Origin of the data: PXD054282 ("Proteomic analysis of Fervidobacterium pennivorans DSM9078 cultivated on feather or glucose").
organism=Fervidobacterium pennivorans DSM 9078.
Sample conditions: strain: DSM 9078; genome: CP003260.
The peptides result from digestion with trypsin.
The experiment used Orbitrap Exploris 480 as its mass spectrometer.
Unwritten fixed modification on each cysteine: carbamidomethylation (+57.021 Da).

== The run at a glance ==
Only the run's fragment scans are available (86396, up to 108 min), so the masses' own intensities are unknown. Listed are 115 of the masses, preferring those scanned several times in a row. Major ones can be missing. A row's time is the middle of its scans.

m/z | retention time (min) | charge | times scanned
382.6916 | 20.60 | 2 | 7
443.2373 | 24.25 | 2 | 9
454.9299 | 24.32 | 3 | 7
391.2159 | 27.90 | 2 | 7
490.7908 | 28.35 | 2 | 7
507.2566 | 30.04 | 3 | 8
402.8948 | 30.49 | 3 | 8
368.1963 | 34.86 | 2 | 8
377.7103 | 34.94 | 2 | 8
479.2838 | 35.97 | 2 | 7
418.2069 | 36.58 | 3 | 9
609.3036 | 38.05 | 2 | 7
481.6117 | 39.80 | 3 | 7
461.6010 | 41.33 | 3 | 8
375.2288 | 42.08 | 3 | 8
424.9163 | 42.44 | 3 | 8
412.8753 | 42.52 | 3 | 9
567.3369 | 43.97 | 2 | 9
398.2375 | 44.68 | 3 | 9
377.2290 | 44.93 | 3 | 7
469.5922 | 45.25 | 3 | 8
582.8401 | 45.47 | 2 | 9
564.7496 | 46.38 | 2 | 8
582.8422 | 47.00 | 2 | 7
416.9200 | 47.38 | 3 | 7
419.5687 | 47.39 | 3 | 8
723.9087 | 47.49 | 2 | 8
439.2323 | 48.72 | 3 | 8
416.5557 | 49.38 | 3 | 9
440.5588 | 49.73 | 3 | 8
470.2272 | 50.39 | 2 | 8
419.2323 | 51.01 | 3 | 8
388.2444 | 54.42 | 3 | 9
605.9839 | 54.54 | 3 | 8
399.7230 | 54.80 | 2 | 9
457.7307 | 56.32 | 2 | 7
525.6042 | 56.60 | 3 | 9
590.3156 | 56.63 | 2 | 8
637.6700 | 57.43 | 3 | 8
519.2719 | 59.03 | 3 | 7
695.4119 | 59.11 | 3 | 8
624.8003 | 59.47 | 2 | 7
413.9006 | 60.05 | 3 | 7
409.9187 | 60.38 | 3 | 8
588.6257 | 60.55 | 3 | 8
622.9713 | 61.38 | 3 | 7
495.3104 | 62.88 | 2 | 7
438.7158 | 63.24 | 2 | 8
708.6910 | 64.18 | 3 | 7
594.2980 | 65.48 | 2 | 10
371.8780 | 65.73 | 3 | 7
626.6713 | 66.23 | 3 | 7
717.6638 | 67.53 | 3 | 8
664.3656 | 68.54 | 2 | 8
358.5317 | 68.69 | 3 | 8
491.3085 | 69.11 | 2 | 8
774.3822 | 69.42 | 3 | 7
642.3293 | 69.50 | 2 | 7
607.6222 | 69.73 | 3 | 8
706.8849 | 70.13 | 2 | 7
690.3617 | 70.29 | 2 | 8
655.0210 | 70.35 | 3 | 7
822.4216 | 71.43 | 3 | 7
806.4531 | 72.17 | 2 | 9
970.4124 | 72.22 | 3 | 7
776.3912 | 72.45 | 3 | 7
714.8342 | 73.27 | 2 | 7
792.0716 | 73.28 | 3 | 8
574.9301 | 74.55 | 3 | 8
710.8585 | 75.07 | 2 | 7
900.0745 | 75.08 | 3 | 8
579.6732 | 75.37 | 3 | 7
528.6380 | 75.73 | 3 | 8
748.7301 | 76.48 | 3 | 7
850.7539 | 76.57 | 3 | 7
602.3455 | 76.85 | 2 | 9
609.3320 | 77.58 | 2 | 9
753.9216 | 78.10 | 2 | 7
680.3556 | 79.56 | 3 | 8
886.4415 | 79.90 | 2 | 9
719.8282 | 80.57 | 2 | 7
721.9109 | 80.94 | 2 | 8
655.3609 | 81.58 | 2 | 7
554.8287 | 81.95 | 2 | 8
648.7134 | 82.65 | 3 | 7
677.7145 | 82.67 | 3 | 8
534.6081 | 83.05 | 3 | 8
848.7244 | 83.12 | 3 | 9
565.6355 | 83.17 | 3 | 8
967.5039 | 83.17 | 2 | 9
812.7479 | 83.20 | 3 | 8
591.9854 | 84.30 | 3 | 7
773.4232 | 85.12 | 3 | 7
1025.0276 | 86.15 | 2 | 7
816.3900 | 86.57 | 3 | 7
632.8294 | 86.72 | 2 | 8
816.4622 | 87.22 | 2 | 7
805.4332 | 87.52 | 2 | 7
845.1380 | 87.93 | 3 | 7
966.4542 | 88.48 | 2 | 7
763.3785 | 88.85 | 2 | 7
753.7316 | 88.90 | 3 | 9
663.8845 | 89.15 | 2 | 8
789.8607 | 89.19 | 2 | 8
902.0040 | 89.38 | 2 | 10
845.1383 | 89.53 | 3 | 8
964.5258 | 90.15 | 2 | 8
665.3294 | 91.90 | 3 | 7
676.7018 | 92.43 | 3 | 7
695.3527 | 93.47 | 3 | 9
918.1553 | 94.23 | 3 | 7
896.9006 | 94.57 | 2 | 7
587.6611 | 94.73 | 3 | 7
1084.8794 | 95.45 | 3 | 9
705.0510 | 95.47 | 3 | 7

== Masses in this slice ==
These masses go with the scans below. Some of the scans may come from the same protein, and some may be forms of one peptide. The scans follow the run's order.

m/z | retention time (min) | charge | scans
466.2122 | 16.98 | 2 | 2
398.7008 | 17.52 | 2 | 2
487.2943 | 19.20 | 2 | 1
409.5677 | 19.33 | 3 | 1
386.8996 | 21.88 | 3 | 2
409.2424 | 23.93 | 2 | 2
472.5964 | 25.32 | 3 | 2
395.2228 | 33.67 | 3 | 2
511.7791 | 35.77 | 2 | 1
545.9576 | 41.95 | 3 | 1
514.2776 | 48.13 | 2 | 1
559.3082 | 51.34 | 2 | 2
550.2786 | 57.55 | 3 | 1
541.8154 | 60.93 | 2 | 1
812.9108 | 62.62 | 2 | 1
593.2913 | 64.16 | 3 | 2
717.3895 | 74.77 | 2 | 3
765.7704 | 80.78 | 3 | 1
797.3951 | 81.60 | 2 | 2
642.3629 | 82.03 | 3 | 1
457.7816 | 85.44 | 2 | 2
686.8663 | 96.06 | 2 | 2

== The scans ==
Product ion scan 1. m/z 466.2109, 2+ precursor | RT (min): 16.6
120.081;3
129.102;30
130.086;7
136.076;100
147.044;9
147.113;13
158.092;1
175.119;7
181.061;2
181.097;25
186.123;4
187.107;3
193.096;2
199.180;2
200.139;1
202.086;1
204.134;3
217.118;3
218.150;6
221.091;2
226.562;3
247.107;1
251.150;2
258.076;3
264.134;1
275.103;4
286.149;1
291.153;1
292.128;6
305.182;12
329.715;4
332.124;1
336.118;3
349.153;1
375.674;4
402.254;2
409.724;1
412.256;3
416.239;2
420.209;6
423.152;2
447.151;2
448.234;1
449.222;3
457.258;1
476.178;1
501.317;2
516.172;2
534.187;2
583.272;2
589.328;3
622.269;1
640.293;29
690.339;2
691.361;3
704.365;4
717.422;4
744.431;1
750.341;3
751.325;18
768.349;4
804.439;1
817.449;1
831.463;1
Labelled peaks: 129.102 is y1-H2O | 130.086 is y1-NH3 | 136.076 is imm Y | 147.113 is y1 | 193.096 is GY-CO internal | 200.139 is y2-H2O | 218.150 is y2 | 221.091 is GY internal | 264.134 is a2 | 275.103 is b2-NH3 | 292.128 is b2 | 305.182 is y3 | 332.124 is b3-NH3 | 336.118 is GYD internal | 349.153 is b3 | 375.674 is y7-H2O(2+) | 420.209 is y4 | 423.152 is GYDS internal | 583.272 is y5 | 640.293 is y6 | 750.341 is y7-H2O | 751.325 is y7-NH3 | 768.349 is y7
Peptide call: YQGYDSAK
Probability correct: 99%

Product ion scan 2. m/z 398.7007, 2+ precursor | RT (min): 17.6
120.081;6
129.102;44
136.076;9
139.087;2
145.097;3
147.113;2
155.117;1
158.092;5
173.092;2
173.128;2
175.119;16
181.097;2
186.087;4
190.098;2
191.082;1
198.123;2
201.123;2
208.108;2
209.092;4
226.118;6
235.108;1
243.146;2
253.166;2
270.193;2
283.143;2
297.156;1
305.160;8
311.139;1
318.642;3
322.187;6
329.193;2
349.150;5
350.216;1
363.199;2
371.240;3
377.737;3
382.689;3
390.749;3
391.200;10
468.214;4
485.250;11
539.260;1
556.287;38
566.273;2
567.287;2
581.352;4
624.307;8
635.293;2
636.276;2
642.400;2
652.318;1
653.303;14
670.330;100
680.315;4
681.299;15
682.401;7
Labelled peaks: 120.081 is imm F | 145.097 is a2 | 158.092 is y1-NH3 | 173.092 is b2 | 175.119 is y1 | 363.199 is y3 | 567.287 is y5 | 624.307 is y6
Peptide call: ATGGFSTR
Probability correct: 45%

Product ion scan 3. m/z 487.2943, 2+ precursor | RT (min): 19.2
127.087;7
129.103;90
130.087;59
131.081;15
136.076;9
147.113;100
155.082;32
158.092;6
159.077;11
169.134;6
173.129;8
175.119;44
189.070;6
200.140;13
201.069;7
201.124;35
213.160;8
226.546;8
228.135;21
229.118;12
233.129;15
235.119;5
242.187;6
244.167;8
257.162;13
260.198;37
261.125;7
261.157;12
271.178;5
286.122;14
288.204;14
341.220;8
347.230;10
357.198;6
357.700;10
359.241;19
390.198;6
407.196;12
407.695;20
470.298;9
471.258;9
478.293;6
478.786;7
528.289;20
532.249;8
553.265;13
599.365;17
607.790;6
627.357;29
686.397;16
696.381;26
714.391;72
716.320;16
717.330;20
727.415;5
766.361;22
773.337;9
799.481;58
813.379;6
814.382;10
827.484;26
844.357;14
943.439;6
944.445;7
Labelled peaks: 129.103 is y1-H2O | 130.087 is y1-NH3 | 147.113 is y1 | 173.129 is SI-CO internal | 200.140 is IN-CO internal | 201.124 is SI internal | 228.135 is IN internal | 242.187 is y2-H2O | 260.198 is y2 | 347.230 is y3 | 357.700 is b7(2+) | 478.293 is precursor-H2O(2+) | 478.786 is precursor-NH3(2+) | 528.289 is b5 | 599.365 is a6 | 627.357 is b6 | 686.397 is a7 | 696.381 is b7-H2O | 714.391 is b7
Peptide call: RINSGVSIK
Probability correct: 99%

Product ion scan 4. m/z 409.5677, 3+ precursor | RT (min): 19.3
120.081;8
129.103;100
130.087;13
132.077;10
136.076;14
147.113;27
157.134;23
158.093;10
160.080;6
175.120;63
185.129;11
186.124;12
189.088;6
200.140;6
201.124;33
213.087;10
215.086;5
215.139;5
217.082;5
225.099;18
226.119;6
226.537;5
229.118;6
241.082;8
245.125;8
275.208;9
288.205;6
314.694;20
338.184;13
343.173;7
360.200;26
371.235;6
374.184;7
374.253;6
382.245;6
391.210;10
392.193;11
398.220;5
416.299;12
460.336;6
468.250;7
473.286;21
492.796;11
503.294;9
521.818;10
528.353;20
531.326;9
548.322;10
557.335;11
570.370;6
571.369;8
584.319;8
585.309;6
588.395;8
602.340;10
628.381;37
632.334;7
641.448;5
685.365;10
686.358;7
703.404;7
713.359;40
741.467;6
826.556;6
Labelled peaks: 158.093 is y1-NH3 | 175.120 is y1 | 200.140 is y3-NH3(2+) | 225.099 is b2-H2O | 288.205 is y2 | 314.694 is y5(2+) | 371.235 is y6(2+) | 416.299 is y3 | 492.796 is y8(2+) | 531.326 is y4 | 628.381 is y5 | 741.467 is y6
Peptide call: NQDKLPDKIR
Probability correct: 99%

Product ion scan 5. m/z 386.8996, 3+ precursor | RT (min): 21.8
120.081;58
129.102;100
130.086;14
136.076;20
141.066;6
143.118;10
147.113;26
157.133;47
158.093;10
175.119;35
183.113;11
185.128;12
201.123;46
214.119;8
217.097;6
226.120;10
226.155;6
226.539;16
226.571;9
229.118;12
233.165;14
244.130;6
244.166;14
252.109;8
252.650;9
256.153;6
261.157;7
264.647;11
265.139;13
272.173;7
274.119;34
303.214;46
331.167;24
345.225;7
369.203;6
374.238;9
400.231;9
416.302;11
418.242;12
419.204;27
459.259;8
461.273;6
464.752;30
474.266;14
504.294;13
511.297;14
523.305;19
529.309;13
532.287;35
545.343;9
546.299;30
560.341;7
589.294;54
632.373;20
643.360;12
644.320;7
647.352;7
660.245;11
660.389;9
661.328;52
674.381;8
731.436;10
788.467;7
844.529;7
Labelled peaks: 129.102 is y1-H2O | 130.086 is y1-NH3 | 147.113 is y1 | 303.214 is y2 | 416.302 is y3 | 523.305 is y9(2+) | 632.373 is y5 | 731.436 is y6 | 788.467 is y7
Peptide call: IEKGVTDIRK
Probability correct: 90%

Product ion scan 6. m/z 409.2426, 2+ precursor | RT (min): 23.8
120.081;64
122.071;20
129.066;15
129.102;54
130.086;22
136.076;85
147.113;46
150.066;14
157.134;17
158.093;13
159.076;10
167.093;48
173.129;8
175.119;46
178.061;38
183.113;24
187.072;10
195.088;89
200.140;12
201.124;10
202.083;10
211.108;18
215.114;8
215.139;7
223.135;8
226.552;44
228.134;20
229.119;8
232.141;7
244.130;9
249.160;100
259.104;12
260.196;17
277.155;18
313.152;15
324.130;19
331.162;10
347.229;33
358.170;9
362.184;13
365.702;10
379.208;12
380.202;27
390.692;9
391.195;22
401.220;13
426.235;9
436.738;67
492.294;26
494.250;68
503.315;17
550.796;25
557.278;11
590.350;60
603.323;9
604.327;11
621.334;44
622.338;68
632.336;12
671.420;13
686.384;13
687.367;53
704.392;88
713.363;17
Relative to scan 3, this peptide measures about 156.10 Da lighter. Shared peaks include that scan's y1, y2 and y3.
Labelled peaks: 129.102 is y1-H2O | 130.086 is y1-NH3 | 147.113 is y1 | 200.140 is a2 | 211.108 is b2-NH3 | 215.139 is y4-NH3(2+) | 228.134 is b2 | 244.130 is SGV internal | 259.104 is NSG internal | 260.196 is y2 | 331.162 is SGVS internal | 347.229 is y3 | 358.170 is NSGV internal | 503.315 is y5 | 590.350 is y6 | 686.384 is y7-H2O | 687.367 is y7-NH3 | 704.392 is y7
Peptide call: INSGVSIK
Probability correct: 99%

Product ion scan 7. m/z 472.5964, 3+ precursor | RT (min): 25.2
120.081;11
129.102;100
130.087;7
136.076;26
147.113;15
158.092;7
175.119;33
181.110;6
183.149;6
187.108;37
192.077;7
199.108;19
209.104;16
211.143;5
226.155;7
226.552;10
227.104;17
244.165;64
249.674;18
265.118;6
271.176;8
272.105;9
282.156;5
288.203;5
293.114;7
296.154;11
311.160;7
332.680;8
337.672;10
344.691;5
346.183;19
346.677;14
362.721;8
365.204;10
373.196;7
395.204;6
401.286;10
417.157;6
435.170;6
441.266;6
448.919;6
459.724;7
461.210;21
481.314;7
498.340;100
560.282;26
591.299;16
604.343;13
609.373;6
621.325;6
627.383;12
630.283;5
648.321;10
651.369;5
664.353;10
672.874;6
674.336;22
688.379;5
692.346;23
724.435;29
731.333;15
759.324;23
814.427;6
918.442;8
Labelled peaks: 158.092 is y1-NH3 | 175.119 is y1 | 181.110 is a2 | 183.149 is PL-CO internal | 199.108 is TP internal | 209.104 is b2 | 211.143 is PL internal | 227.104 is PE internal | 249.674 is y4(2+) | 271.176 is y2-NH3 | 288.203 is y2 | 296.154 is b5(2+) | 337.672 is b6-H2O(2+) | 346.677 is b6(2+) | 362.721 is y6(2+) | 365.204 is b3 | 395.204 is b7(2+) | 401.286 is y3 | 448.919 is y11(3+) | 459.724 is b8(2+) | 481.314 is y4-NH3 | 498.340 is y4 | 591.299 is b5 | 604.343 is y10(2+) | 609.373 is y5-H2O | 627.383 is y5 | 664.353 is y11-NH3(2+) | 672.874 is y11(2+) | 674.336 is b6-H2O | 692.346 is b6 | 724.435 is y6 | 918.442 is b8
Peptide call: AHRPETPEPLLR
Probability correct: 99%

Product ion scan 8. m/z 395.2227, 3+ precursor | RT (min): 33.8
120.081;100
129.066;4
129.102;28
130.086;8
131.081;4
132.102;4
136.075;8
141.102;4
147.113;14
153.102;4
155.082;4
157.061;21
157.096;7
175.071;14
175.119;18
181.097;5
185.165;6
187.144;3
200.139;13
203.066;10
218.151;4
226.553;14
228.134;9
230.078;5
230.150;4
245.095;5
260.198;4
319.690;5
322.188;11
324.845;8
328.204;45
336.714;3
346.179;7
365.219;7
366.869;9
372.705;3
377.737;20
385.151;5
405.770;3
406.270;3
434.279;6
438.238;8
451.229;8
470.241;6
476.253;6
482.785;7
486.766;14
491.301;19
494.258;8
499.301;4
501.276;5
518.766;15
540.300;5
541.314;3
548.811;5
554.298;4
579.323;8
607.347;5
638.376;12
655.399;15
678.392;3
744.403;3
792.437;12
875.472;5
Labelled peaks: 175.071 is a2 | 175.119 is y1 | 203.066 is b2 | 319.690 is y5-NH3(2+) | 328.204 is y5(2+) | 377.737 is y6(2+) | 434.279 is y7(2+) | 482.785 is y8-NH3(2+) | 491.301 is y8(2+) | 540.300 is y9-NH3(2+) | 548.811 is y9(2+) | 638.376 is y5-NH3 | 655.399 is y5
Peptide call: SDNLVPNIRR
Probability correct: 99%
Likely co-fragmented peptide: FPM(ox)NVKEFR (3+, m/z 395.20): 322.188 is y2 | 451.229 is y3 | 579.323 is y4 | 678.392 is y5 | 792.437 is y6

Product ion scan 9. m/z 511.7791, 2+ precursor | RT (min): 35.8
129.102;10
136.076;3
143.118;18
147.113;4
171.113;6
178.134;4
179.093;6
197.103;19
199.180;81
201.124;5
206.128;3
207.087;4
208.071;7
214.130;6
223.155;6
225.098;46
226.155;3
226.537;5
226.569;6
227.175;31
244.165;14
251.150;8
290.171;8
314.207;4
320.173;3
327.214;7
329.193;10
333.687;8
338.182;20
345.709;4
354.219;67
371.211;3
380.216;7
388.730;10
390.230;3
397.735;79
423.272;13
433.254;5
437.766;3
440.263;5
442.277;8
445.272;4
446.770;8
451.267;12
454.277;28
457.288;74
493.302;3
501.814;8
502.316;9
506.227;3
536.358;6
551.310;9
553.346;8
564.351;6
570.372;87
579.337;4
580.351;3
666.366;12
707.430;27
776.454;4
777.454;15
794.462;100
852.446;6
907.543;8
Labelled peaks: no assignments
Peptide call: not identified

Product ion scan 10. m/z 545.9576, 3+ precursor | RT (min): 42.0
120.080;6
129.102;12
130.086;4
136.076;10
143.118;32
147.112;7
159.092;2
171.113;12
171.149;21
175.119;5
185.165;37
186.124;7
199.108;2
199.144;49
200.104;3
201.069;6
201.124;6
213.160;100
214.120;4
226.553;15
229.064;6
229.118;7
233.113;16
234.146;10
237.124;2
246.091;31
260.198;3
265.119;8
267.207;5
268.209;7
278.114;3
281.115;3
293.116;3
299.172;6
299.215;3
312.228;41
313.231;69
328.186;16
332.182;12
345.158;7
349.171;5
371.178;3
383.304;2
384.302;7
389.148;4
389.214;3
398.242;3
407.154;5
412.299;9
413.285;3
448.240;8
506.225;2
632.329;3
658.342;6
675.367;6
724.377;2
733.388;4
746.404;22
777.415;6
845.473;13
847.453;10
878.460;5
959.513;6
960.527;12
Labelled peaks: 129.102 is y1-H2O | 130.086 is y1-NH3 | 136.076 is imm Y | 143.118 is a2 | 147.112 is y1 | 171.113 is b2 | 260.198 is y2 | 632.329 is y5 | 724.377 is y12-H2O(2+) | 733.388 is y12(2+) | 847.453 is y7 | 960.527 is y8
Peptide call: AVEYNVISKENELK
Probability correct: 90%
Likely co-fragmented peptide: MNVAQVVDSK (2+, m/z 545.78): 234.146 is y2 | 246.091 is b2 | 345.158 is b3 | 349.171 is y3 | 448.240 is y4 | 675.367 is y6 | 746.404 is y7 | 845.473 is y8 | 959.513 is y9

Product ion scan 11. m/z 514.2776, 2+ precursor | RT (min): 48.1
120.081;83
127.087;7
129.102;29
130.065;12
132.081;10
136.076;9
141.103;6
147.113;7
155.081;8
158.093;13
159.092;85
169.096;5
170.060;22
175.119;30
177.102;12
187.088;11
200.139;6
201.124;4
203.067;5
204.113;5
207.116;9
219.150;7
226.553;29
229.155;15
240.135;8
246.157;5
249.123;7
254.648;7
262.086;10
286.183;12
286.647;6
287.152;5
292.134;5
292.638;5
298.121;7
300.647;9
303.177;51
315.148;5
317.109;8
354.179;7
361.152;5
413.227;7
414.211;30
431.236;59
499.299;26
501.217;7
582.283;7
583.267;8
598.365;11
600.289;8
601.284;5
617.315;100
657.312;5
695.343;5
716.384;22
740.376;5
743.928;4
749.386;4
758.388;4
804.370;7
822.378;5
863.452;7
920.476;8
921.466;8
Against scan 8, the neutral mass is about 156.11 Da lighter. The peaks in common include scan 8's b2 and y1. Moved by the same mass: scan 8's y5 to 499.299 (y4 here).
Labelled peaks: 158.093 is y1-NH3 | 175.119 is y1 | 203.067 is b2 | 317.109 is b3 | 499.299 is y4 | 598.365 is y5
Peptide call: SDNLVPNIR
Probability correct: 90%
Likely co-fragmented peptide: EKNM(ox)VGFVWQGAR (3+, m/z 513.26): 246.157 is y2 | 303.177 is y3 | 431.236 is y4 | 617.315 is y5 | 716.384 is y6 | 822.378 is b7 | 863.452 is y7 | 920.476 is y8

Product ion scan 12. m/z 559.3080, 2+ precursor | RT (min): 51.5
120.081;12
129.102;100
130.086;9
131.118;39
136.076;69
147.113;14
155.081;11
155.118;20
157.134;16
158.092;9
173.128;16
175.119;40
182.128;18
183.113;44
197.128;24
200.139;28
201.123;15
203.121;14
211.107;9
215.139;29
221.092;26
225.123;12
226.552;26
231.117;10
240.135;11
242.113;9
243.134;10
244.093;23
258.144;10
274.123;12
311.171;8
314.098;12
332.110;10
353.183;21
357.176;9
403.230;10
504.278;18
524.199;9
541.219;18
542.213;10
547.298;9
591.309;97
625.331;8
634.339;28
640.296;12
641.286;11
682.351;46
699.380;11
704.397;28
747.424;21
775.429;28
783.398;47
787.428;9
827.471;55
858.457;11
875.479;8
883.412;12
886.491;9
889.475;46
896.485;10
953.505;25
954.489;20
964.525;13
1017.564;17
Labelled peaks: 129.102 is y1-H2O | 130.086 is y1-NH3 | 147.113 is y1 | 215.139 is a2 | 225.123 is b2-H2O | 243.134 is b2 | 258.144 is y2-H2O | 353.183 is b3-H2O | 634.339 is y6 | 747.424 is y7 | 858.457 is y8-NH3 | 875.479 is y8
Peptide call: ELQLSASLEK
Probability correct: 99%
Likely co-fragmented peptide: QVDSEVKNAISTVER (3+, m/z 558.96): 175.119 is y1 | 403.230 is y3 | 504.278 is y4 | 591.309 is y5 | 704.397 is y6 | 775.429 is y7 | 889.475 is y8 | 1017.564 is y9

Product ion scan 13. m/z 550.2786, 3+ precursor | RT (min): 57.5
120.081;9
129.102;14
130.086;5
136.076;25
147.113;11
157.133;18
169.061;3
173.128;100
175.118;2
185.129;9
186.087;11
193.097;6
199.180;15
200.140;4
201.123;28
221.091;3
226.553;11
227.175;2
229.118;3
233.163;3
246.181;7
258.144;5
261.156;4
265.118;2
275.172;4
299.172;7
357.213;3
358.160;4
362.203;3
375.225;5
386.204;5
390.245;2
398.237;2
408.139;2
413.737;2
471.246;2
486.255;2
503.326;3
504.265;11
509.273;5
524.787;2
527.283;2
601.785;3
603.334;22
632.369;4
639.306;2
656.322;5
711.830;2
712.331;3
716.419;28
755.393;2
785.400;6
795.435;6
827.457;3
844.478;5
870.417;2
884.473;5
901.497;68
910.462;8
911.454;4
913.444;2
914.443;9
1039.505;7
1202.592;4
Labelled peaks: 129.102 is y1-H2O | 130.086 is y1-NH3 | 136.076 is imm Y | 147.113 is y1 | 199.180 is a2 | 227.175 is b2 | 390.245 is y3 | 503.326 is y4 | 601.785 is y9(2+) | 632.369 is y5 | 711.830 is y11(2+) | 712.331 is y11(2+) isotope | 795.435 is y6 | 910.462 is y7 | 1039.505 is y8
Peptide call: LLGYYEDYELSRK
Probability correct: 99%

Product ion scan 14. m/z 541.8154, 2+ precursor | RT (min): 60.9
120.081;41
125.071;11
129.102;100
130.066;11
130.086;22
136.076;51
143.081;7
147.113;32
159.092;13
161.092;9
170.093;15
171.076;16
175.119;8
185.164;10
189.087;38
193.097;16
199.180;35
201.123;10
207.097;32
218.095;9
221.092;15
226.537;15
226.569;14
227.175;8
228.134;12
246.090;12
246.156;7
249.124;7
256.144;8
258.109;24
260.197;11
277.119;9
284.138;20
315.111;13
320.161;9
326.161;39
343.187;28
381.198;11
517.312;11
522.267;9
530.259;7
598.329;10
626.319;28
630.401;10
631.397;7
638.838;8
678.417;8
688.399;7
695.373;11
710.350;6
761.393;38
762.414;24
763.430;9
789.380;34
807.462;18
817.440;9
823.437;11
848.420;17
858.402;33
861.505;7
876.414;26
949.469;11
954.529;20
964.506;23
Labelled peaks: 120.081 is imm F | 129.102 is y1-H2O | 130.086 is y1-NH3 | 147.113 is y1 | 260.197 is y2 | 678.417 is y6 | 710.350 is b6 | 807.462 is y7 | 823.437 is b7 | 954.529 is y8
Peptide call: KFEFASIIK
Probability correct: 90%

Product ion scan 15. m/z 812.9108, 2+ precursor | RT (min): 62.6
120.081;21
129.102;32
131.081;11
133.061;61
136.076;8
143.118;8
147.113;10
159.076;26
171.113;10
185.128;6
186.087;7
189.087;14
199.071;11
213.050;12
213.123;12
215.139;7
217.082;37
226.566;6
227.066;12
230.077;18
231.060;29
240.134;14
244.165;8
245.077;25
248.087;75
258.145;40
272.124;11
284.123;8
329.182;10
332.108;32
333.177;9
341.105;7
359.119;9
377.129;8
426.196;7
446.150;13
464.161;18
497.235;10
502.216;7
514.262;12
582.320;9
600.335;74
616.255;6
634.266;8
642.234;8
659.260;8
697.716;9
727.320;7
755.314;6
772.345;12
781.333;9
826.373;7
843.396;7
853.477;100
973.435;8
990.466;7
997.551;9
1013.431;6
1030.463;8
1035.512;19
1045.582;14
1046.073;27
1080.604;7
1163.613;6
Labelled peaks: 129.102 is a2 | 147.113 is y1 | 258.145 is y2-H2O | 272.124 is b3 | 333.177 is y3 | 582.320 is y6-H2O | 600.335 is y6 | 642.234 is b7-NH3 | 659.260 is b7 | 755.314 is b8-NH3 | 772.345 is b8 | 853.477 is y9 | 1080.604 is y11
Peptide call: VGDASDNIPGVPGIGEK
Probability correct: 90%

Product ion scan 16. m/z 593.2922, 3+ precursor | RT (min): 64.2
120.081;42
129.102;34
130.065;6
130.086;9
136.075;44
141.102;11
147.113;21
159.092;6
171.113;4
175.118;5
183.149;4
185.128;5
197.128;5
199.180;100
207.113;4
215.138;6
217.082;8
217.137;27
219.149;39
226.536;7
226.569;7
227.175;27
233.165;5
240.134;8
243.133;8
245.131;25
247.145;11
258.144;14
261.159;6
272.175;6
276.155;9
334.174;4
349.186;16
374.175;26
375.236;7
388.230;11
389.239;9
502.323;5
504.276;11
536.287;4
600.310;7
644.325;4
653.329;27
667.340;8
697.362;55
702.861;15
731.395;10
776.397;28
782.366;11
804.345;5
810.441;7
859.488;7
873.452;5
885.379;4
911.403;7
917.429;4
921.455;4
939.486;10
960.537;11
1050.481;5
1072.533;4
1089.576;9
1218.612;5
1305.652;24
Labelled peaks: 136.075 is imm Y | 175.118 is y1 | 240.134 is b2-H2O | 258.144 is b2 | 334.174 is y5(2+) | 375.236 is y3 | 504.276 is y4 | 667.340 is y5 | 782.366 is y6 | 911.403 is y7
Peptide call: EKLLGYYEDYELSR
Probability correct: 90%
Likely co-fragmented peptide: LIFVSEETKNDILEK (3+, m/z 593.32): 147.113 is y1 | 227.175 is b2 | 276.155 is y2 | 389.239 is y3 | 502.323 is y4 | 731.395 is y6 | 859.488 is y7 | 960.537 is y8 | 1089.576 is y9 | 1218.612 is y10 | 1305.652 is y11

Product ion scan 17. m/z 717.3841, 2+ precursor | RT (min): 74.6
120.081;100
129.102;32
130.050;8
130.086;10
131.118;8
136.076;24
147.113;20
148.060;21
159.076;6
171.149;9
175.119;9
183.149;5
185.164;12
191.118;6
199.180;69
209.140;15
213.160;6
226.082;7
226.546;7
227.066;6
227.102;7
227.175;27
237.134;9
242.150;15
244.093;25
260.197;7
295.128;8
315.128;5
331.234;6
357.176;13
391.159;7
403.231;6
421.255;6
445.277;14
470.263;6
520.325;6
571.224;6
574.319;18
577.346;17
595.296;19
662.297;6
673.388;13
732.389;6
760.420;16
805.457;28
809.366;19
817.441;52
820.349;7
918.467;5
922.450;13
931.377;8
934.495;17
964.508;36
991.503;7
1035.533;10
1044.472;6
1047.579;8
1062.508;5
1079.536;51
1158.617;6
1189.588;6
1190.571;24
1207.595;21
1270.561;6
Labelled peaks: 120.081 is imm F | 129.102 is y1-H2O | 130.086 is y1-NH3 | 147.113 is y1 | 199.180 is a2 | 227.175 is b2 | 242.150 is LQ internal | 244.093 is QD internal | 260.197 is y2 | 315.128 is ENA internal | 331.234 is y3 | 357.176 is LQD internal | 391.159 is QDF internal | 445.277 is y4 | 470.263 is b4 | 574.319 is y5 | 595.296 is y11-H2O(2+) | 673.388 is y6 | 760.420 is y7 | 817.441 is y8 | 964.508 is y9 | 1062.508 is y10-NH3 | 1079.536 is y10 | 1189.588 is y11-H2O | 1190.571 is y11-NH3 | 1207.595 is y11
Peptide call: ILQDFGSVENALK
Probability correct: 99%
Likely co-fragmented peptide: HVAIVGPIADQIEPYLKER (3+, m/z 716.73): 175.119 is y1 | 237.134 is b2 | 421.255 is b4 | 520.325 is b5 | 577.346 is b6 | 805.457 is y6 | 934.495 is y7 | 1047.579 is y8

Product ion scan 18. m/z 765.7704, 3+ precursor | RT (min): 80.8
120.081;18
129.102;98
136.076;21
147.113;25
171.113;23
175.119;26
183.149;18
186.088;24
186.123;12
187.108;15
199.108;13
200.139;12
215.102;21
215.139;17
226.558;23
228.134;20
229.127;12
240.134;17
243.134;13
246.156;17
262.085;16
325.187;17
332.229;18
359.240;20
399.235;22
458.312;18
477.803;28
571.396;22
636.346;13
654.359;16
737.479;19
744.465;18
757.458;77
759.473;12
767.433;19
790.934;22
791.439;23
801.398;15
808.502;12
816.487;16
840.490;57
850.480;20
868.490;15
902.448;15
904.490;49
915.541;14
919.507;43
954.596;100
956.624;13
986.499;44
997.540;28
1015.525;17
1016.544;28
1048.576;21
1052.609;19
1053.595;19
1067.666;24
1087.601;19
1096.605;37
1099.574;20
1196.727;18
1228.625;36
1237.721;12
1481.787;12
Labelled peaks: 129.102 is y1-H2O | 147.113 is y1 | 325.187 is PIN internal | 477.803 is y8(2+) | 744.465 is y6 | 790.934 is y13-H2O(2+) | 791.439 is y13-NH3(2+) | 954.596 is y8 | 986.499 is b8 | 1099.574 is b9 | 1196.727 is y10 | 1228.625 is b10
Peptide call: KLVELNCEIELPINLKELK
Probability correct: 90%
Likely co-fragmented peptide: VDTEKLDTLM(ox)NLM(ox)GELVIAR (3+, m/z 765.06): 175.119 is y1 | 215.102 is b2 | 246.156 is y2 | 359.240 is y3 | 571.396 is y5 | 757.458 is y7 | 801.398 is b7 | 902.448 is b8 | 904.490 is y8 | 1015.525 is b9

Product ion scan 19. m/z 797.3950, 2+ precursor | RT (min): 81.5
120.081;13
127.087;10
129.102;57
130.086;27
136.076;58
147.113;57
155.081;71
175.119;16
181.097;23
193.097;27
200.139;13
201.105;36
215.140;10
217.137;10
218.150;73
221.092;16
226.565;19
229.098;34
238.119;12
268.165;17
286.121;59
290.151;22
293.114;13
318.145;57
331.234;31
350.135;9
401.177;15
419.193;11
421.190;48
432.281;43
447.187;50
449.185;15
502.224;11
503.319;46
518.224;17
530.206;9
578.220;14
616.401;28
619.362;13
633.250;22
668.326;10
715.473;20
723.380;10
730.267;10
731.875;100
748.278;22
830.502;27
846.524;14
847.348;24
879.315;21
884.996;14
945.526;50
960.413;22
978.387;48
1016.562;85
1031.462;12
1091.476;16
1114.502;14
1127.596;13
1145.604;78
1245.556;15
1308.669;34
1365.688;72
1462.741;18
Labelled peaks: 127.087 is PG-CO internal | 129.102 is y1-H2O | 130.086 is y1-NH3 | 136.076 is imm Y | 147.113 is y1 | 155.081 is PG internal | 193.097 is GY-CO internal | 200.139 is y2-H2O | 201.105 is a2 | 215.140 is TL internal | 218.150 is y2 | 221.092 is GY internal | 229.098 is b2 | 286.121 is b3 | 293.114 is YE internal | 318.145 is PGY internal | 331.234 is y3 | 350.135 is GYE internal | 421.190 is a4 | 432.281 is y4 | 447.187 is PGYE internal | 449.185 is b4 | 503.319 is y5 | 518.224 is PGYEA internal | 616.401 is y6 | 633.250 is PGYEAD internal | 715.473 is y7 | 731.875 is y14(2+) | 830.502 is y8 | 879.315 is b8 | 945.526 is y9 | 978.387 is b9 | 1016.562 is y10 | 1091.476 is b10 | 1127.596 is y11-H2O | 1145.604 is y11 | 1245.556 is b12-H2O | 1308.669 is y12 | 1365.688 is y13 | 1462.741 is y14
Peptide call: MPGYEADDVIATLAK
Probability correct: 99%

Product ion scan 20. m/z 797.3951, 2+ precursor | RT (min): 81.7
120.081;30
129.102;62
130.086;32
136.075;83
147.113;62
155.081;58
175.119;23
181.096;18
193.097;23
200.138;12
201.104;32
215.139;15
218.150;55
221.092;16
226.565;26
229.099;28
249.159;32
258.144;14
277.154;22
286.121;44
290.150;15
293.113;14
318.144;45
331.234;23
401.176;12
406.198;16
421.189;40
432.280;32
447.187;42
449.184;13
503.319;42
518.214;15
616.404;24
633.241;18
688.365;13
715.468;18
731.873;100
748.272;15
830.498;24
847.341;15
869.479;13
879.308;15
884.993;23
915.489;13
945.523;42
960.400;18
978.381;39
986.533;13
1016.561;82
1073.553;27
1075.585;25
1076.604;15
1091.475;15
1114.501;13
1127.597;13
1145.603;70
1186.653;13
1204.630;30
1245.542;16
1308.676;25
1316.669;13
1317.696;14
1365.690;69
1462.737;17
The same precursor as scan 19 and at about the same time. The peaks in common include that scan's y8, y9, y10, y11, y12, y13, y14 and y14(2+).
Labelled peaks: 129.102 is y1-H2O | 130.086 is y1-NH3 | 136.075 is imm Y | 147.113 is y1 | 155.081 is PG internal | 193.097 is GY-CO internal | 200.138 is y2-H2O | 201.104 is a2 | 215.139 is TL internal | 218.150 is y2 | 221.092 is GY internal | 229.099 is b2 | 286.121 is b3 | 293.113 is YE internal | 318.144 is PGY internal | 331.234 is y3 | 421.189 is a4 | 432.280 is y4 | 447.187 is PGYE internal | 449.184 is b4 | 503.319 is y5 | 616.404 is y6 | 715.468 is y7 | 731.873 is y14(2+) | 830.498 is y8 | 879.308 is b8 | 945.523 is y9 | 978.381 is b9 | 1016.561 is y10 | 1091.475 is b10 | 1127.597 is y11-H2O | 1145.603 is y11 | 1245.542 is b12-H2O | 1308.676 is y12 | 1365.690 is y13 | 1462.737 is y14
Peptide call: MPGYEADDVIATLAK
Probability correct: 99%

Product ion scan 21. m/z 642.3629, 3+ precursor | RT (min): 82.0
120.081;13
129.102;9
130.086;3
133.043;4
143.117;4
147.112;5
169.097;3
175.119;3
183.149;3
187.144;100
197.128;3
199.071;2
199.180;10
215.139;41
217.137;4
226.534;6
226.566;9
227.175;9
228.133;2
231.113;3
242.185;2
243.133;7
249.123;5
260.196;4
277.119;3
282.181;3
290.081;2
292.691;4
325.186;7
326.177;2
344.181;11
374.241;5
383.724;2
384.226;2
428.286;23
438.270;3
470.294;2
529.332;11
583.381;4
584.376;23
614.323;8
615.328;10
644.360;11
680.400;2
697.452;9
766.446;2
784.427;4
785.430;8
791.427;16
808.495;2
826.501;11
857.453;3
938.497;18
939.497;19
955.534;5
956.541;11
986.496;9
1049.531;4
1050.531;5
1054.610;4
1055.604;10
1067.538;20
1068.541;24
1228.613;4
Against scan 18, the neutral mass is about 370.22 Da lighter. The peaks in common include scan 18's b8, b10 and y1. Moved by the same mass, divided by the ion's charge: scan 18's y6 to 374.241 (y3 here), y8 to 584.376 (y5 here), y8(2+) to 292.691 (y5(2+) here), y10 to 826.501 (y7 here).
Labelled peaks: 129.102 is y1-H2O | 130.086 is y1-NH3 | 133.043 is imm C(cam) | 147.112 is y1 | 242.185 is b2 | 260.196 is y2 | 292.691 is y5(2+) | 374.241 is y3 | 470.294 is b4 | 583.381 is b5 | 584.376 is y5 | 680.400 is b6-NH3 | 697.452 is y6 | 808.495 is y7-H2O | 826.501 is y7 | 857.453 is b7 | 986.496 is b8 | 1228.613 is b10
Peptide call: KLVELNCEIELPINLK
Probability correct: 99%

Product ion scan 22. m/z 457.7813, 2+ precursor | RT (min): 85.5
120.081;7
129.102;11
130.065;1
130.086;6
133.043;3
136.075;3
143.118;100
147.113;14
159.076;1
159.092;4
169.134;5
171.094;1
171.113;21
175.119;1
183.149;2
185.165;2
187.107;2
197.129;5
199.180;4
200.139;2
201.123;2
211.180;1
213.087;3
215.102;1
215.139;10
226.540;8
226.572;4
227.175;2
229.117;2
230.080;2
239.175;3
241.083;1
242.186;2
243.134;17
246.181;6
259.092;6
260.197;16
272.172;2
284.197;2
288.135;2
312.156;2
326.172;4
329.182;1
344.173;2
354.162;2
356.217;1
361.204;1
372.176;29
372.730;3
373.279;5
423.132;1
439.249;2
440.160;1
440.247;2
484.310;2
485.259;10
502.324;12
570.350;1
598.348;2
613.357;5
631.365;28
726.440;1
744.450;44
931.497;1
Labelled peaks: 129.102 is y1-H2O | 130.086 is y1-NH3 | 143.118 is a2 | 147.113 is y1 | 171.113 is b2 | 199.180 is LL-CO internal | 215.139 is LE-CO internal | 227.175 is LL internal | 241.083 is EE-H2O internal | 242.186 is y2-H2O | 243.134 is LE internal | 259.092 is EE internal | 260.197 is y2 | 284.197 is b3 | 356.217 is LLE internal | 372.176 is LEE internal | 372.730 is y6(2+) | 373.279 is y3 | 484.310 is y4-H2O | 485.259 is LLEE internal | 502.324 is y4 | 613.357 is y5-H2O | 631.365 is y5 | 726.440 is y6-H2O | 744.450 is y6
Peptide call: GLLEEILK
Probability correct: 95%

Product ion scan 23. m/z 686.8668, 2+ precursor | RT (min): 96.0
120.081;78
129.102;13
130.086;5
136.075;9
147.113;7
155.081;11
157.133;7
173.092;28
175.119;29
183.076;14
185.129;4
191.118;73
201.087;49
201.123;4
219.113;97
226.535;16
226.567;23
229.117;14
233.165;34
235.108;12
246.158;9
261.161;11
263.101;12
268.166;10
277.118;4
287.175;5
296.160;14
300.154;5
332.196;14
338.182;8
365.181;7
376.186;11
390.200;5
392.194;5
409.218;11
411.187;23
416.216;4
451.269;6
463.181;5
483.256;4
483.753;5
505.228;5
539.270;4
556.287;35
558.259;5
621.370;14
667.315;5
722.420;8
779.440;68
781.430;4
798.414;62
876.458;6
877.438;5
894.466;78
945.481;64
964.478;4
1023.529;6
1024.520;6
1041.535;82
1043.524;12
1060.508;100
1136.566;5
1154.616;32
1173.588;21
Labelled peaks: 120.081 is imm F | 136.075 is imm Y | 175.119 is y1 | 191.118 is a2 | 219.113 is b2 | 233.165 is FL-CO internal | 235.108 is FD-CO internal | 261.161 is FL internal | 263.101 is FD internal | 332.196 is b3 | 338.182 is y2 | 376.186 is LFD internal | 451.269 is y3 | 621.370 is y5 | 722.420 is y6 | 779.440 is y7 | 876.458 is y8-H2O | 877.438 is y8-NH3 | 894.466 is y8 | 1023.529 is y9-H2O | 1041.535 is y9 | 1154.616 is y10
Peptide call: AFLFDGTGLLYR
Probability correct: 99%

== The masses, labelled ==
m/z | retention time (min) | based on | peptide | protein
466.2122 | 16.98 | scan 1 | YQGYDSAK | polA
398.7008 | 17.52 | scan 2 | ATGGFSTR (only a guess) | Trk-type K+ transport system, membrane component (H9UEQ8), if the peptide is right
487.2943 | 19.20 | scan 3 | RINSGVSIK | Trk-type K+ transport system, membrane component (H9UEQ8)
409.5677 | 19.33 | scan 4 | NQDKLPDKIR | polA
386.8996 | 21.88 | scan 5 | IEKGVTDIRK | polA
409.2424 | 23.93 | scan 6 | INSGVSIK | Trk-type K+ transport system, membrane component (H9UEQ8)
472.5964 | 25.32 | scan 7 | AHRPETPEPLLR | polA
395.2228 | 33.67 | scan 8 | SDNLVPNIRR | Trk-type K+ transport system, membrane component (H9UEQ8)
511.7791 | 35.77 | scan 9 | no label | -
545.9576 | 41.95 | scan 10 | AVEYNVISKENELK | polA
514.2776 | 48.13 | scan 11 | SDNLVPNIR | Trk-type K+ transport system, membrane component (H9UEQ8)
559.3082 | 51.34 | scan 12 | ELQLSASLEK | polA
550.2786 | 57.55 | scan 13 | LLGYYEDYELSRK | polA
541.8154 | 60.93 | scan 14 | KFEFASIIK | polA
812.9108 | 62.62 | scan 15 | VGDASDNIPGVPGIGEK | polA
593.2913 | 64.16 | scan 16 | EKLLGYYEDYELSR | polA
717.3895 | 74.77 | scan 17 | ILQDFGSVENALK | polA
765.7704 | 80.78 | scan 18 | KLVELNCEIELPINLKELK | polA
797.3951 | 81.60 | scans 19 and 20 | MPGYEADDVIATLAK | polA
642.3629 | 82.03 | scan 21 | KLVELNCEIELPINLK | polA
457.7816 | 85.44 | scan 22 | GLLEEILK | polA
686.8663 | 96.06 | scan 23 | AFLFDGTGLLYR | polA

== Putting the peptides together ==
- Scans 1, 4, 5, 7, 10, 12, 13, 14, 15, 16, 17, 18, 19, 20, 21, 22 and 23: 16 peptides of DNA polymerase I (polA, H9UAM5). These scans cover residues 4-15, 79-90, 109-123, 159-168, 192-208, 213-276 and 283-323 of its 897 residues.
- Scans 3, 6, 8 and 11: 4 peptides of Trk-type K+ transport system, membrane component (Ferpe_1952, H9UEQ8). These scans cover residues 167-176 and 495-503 of its 503 residues. Scan 2 may belong here too.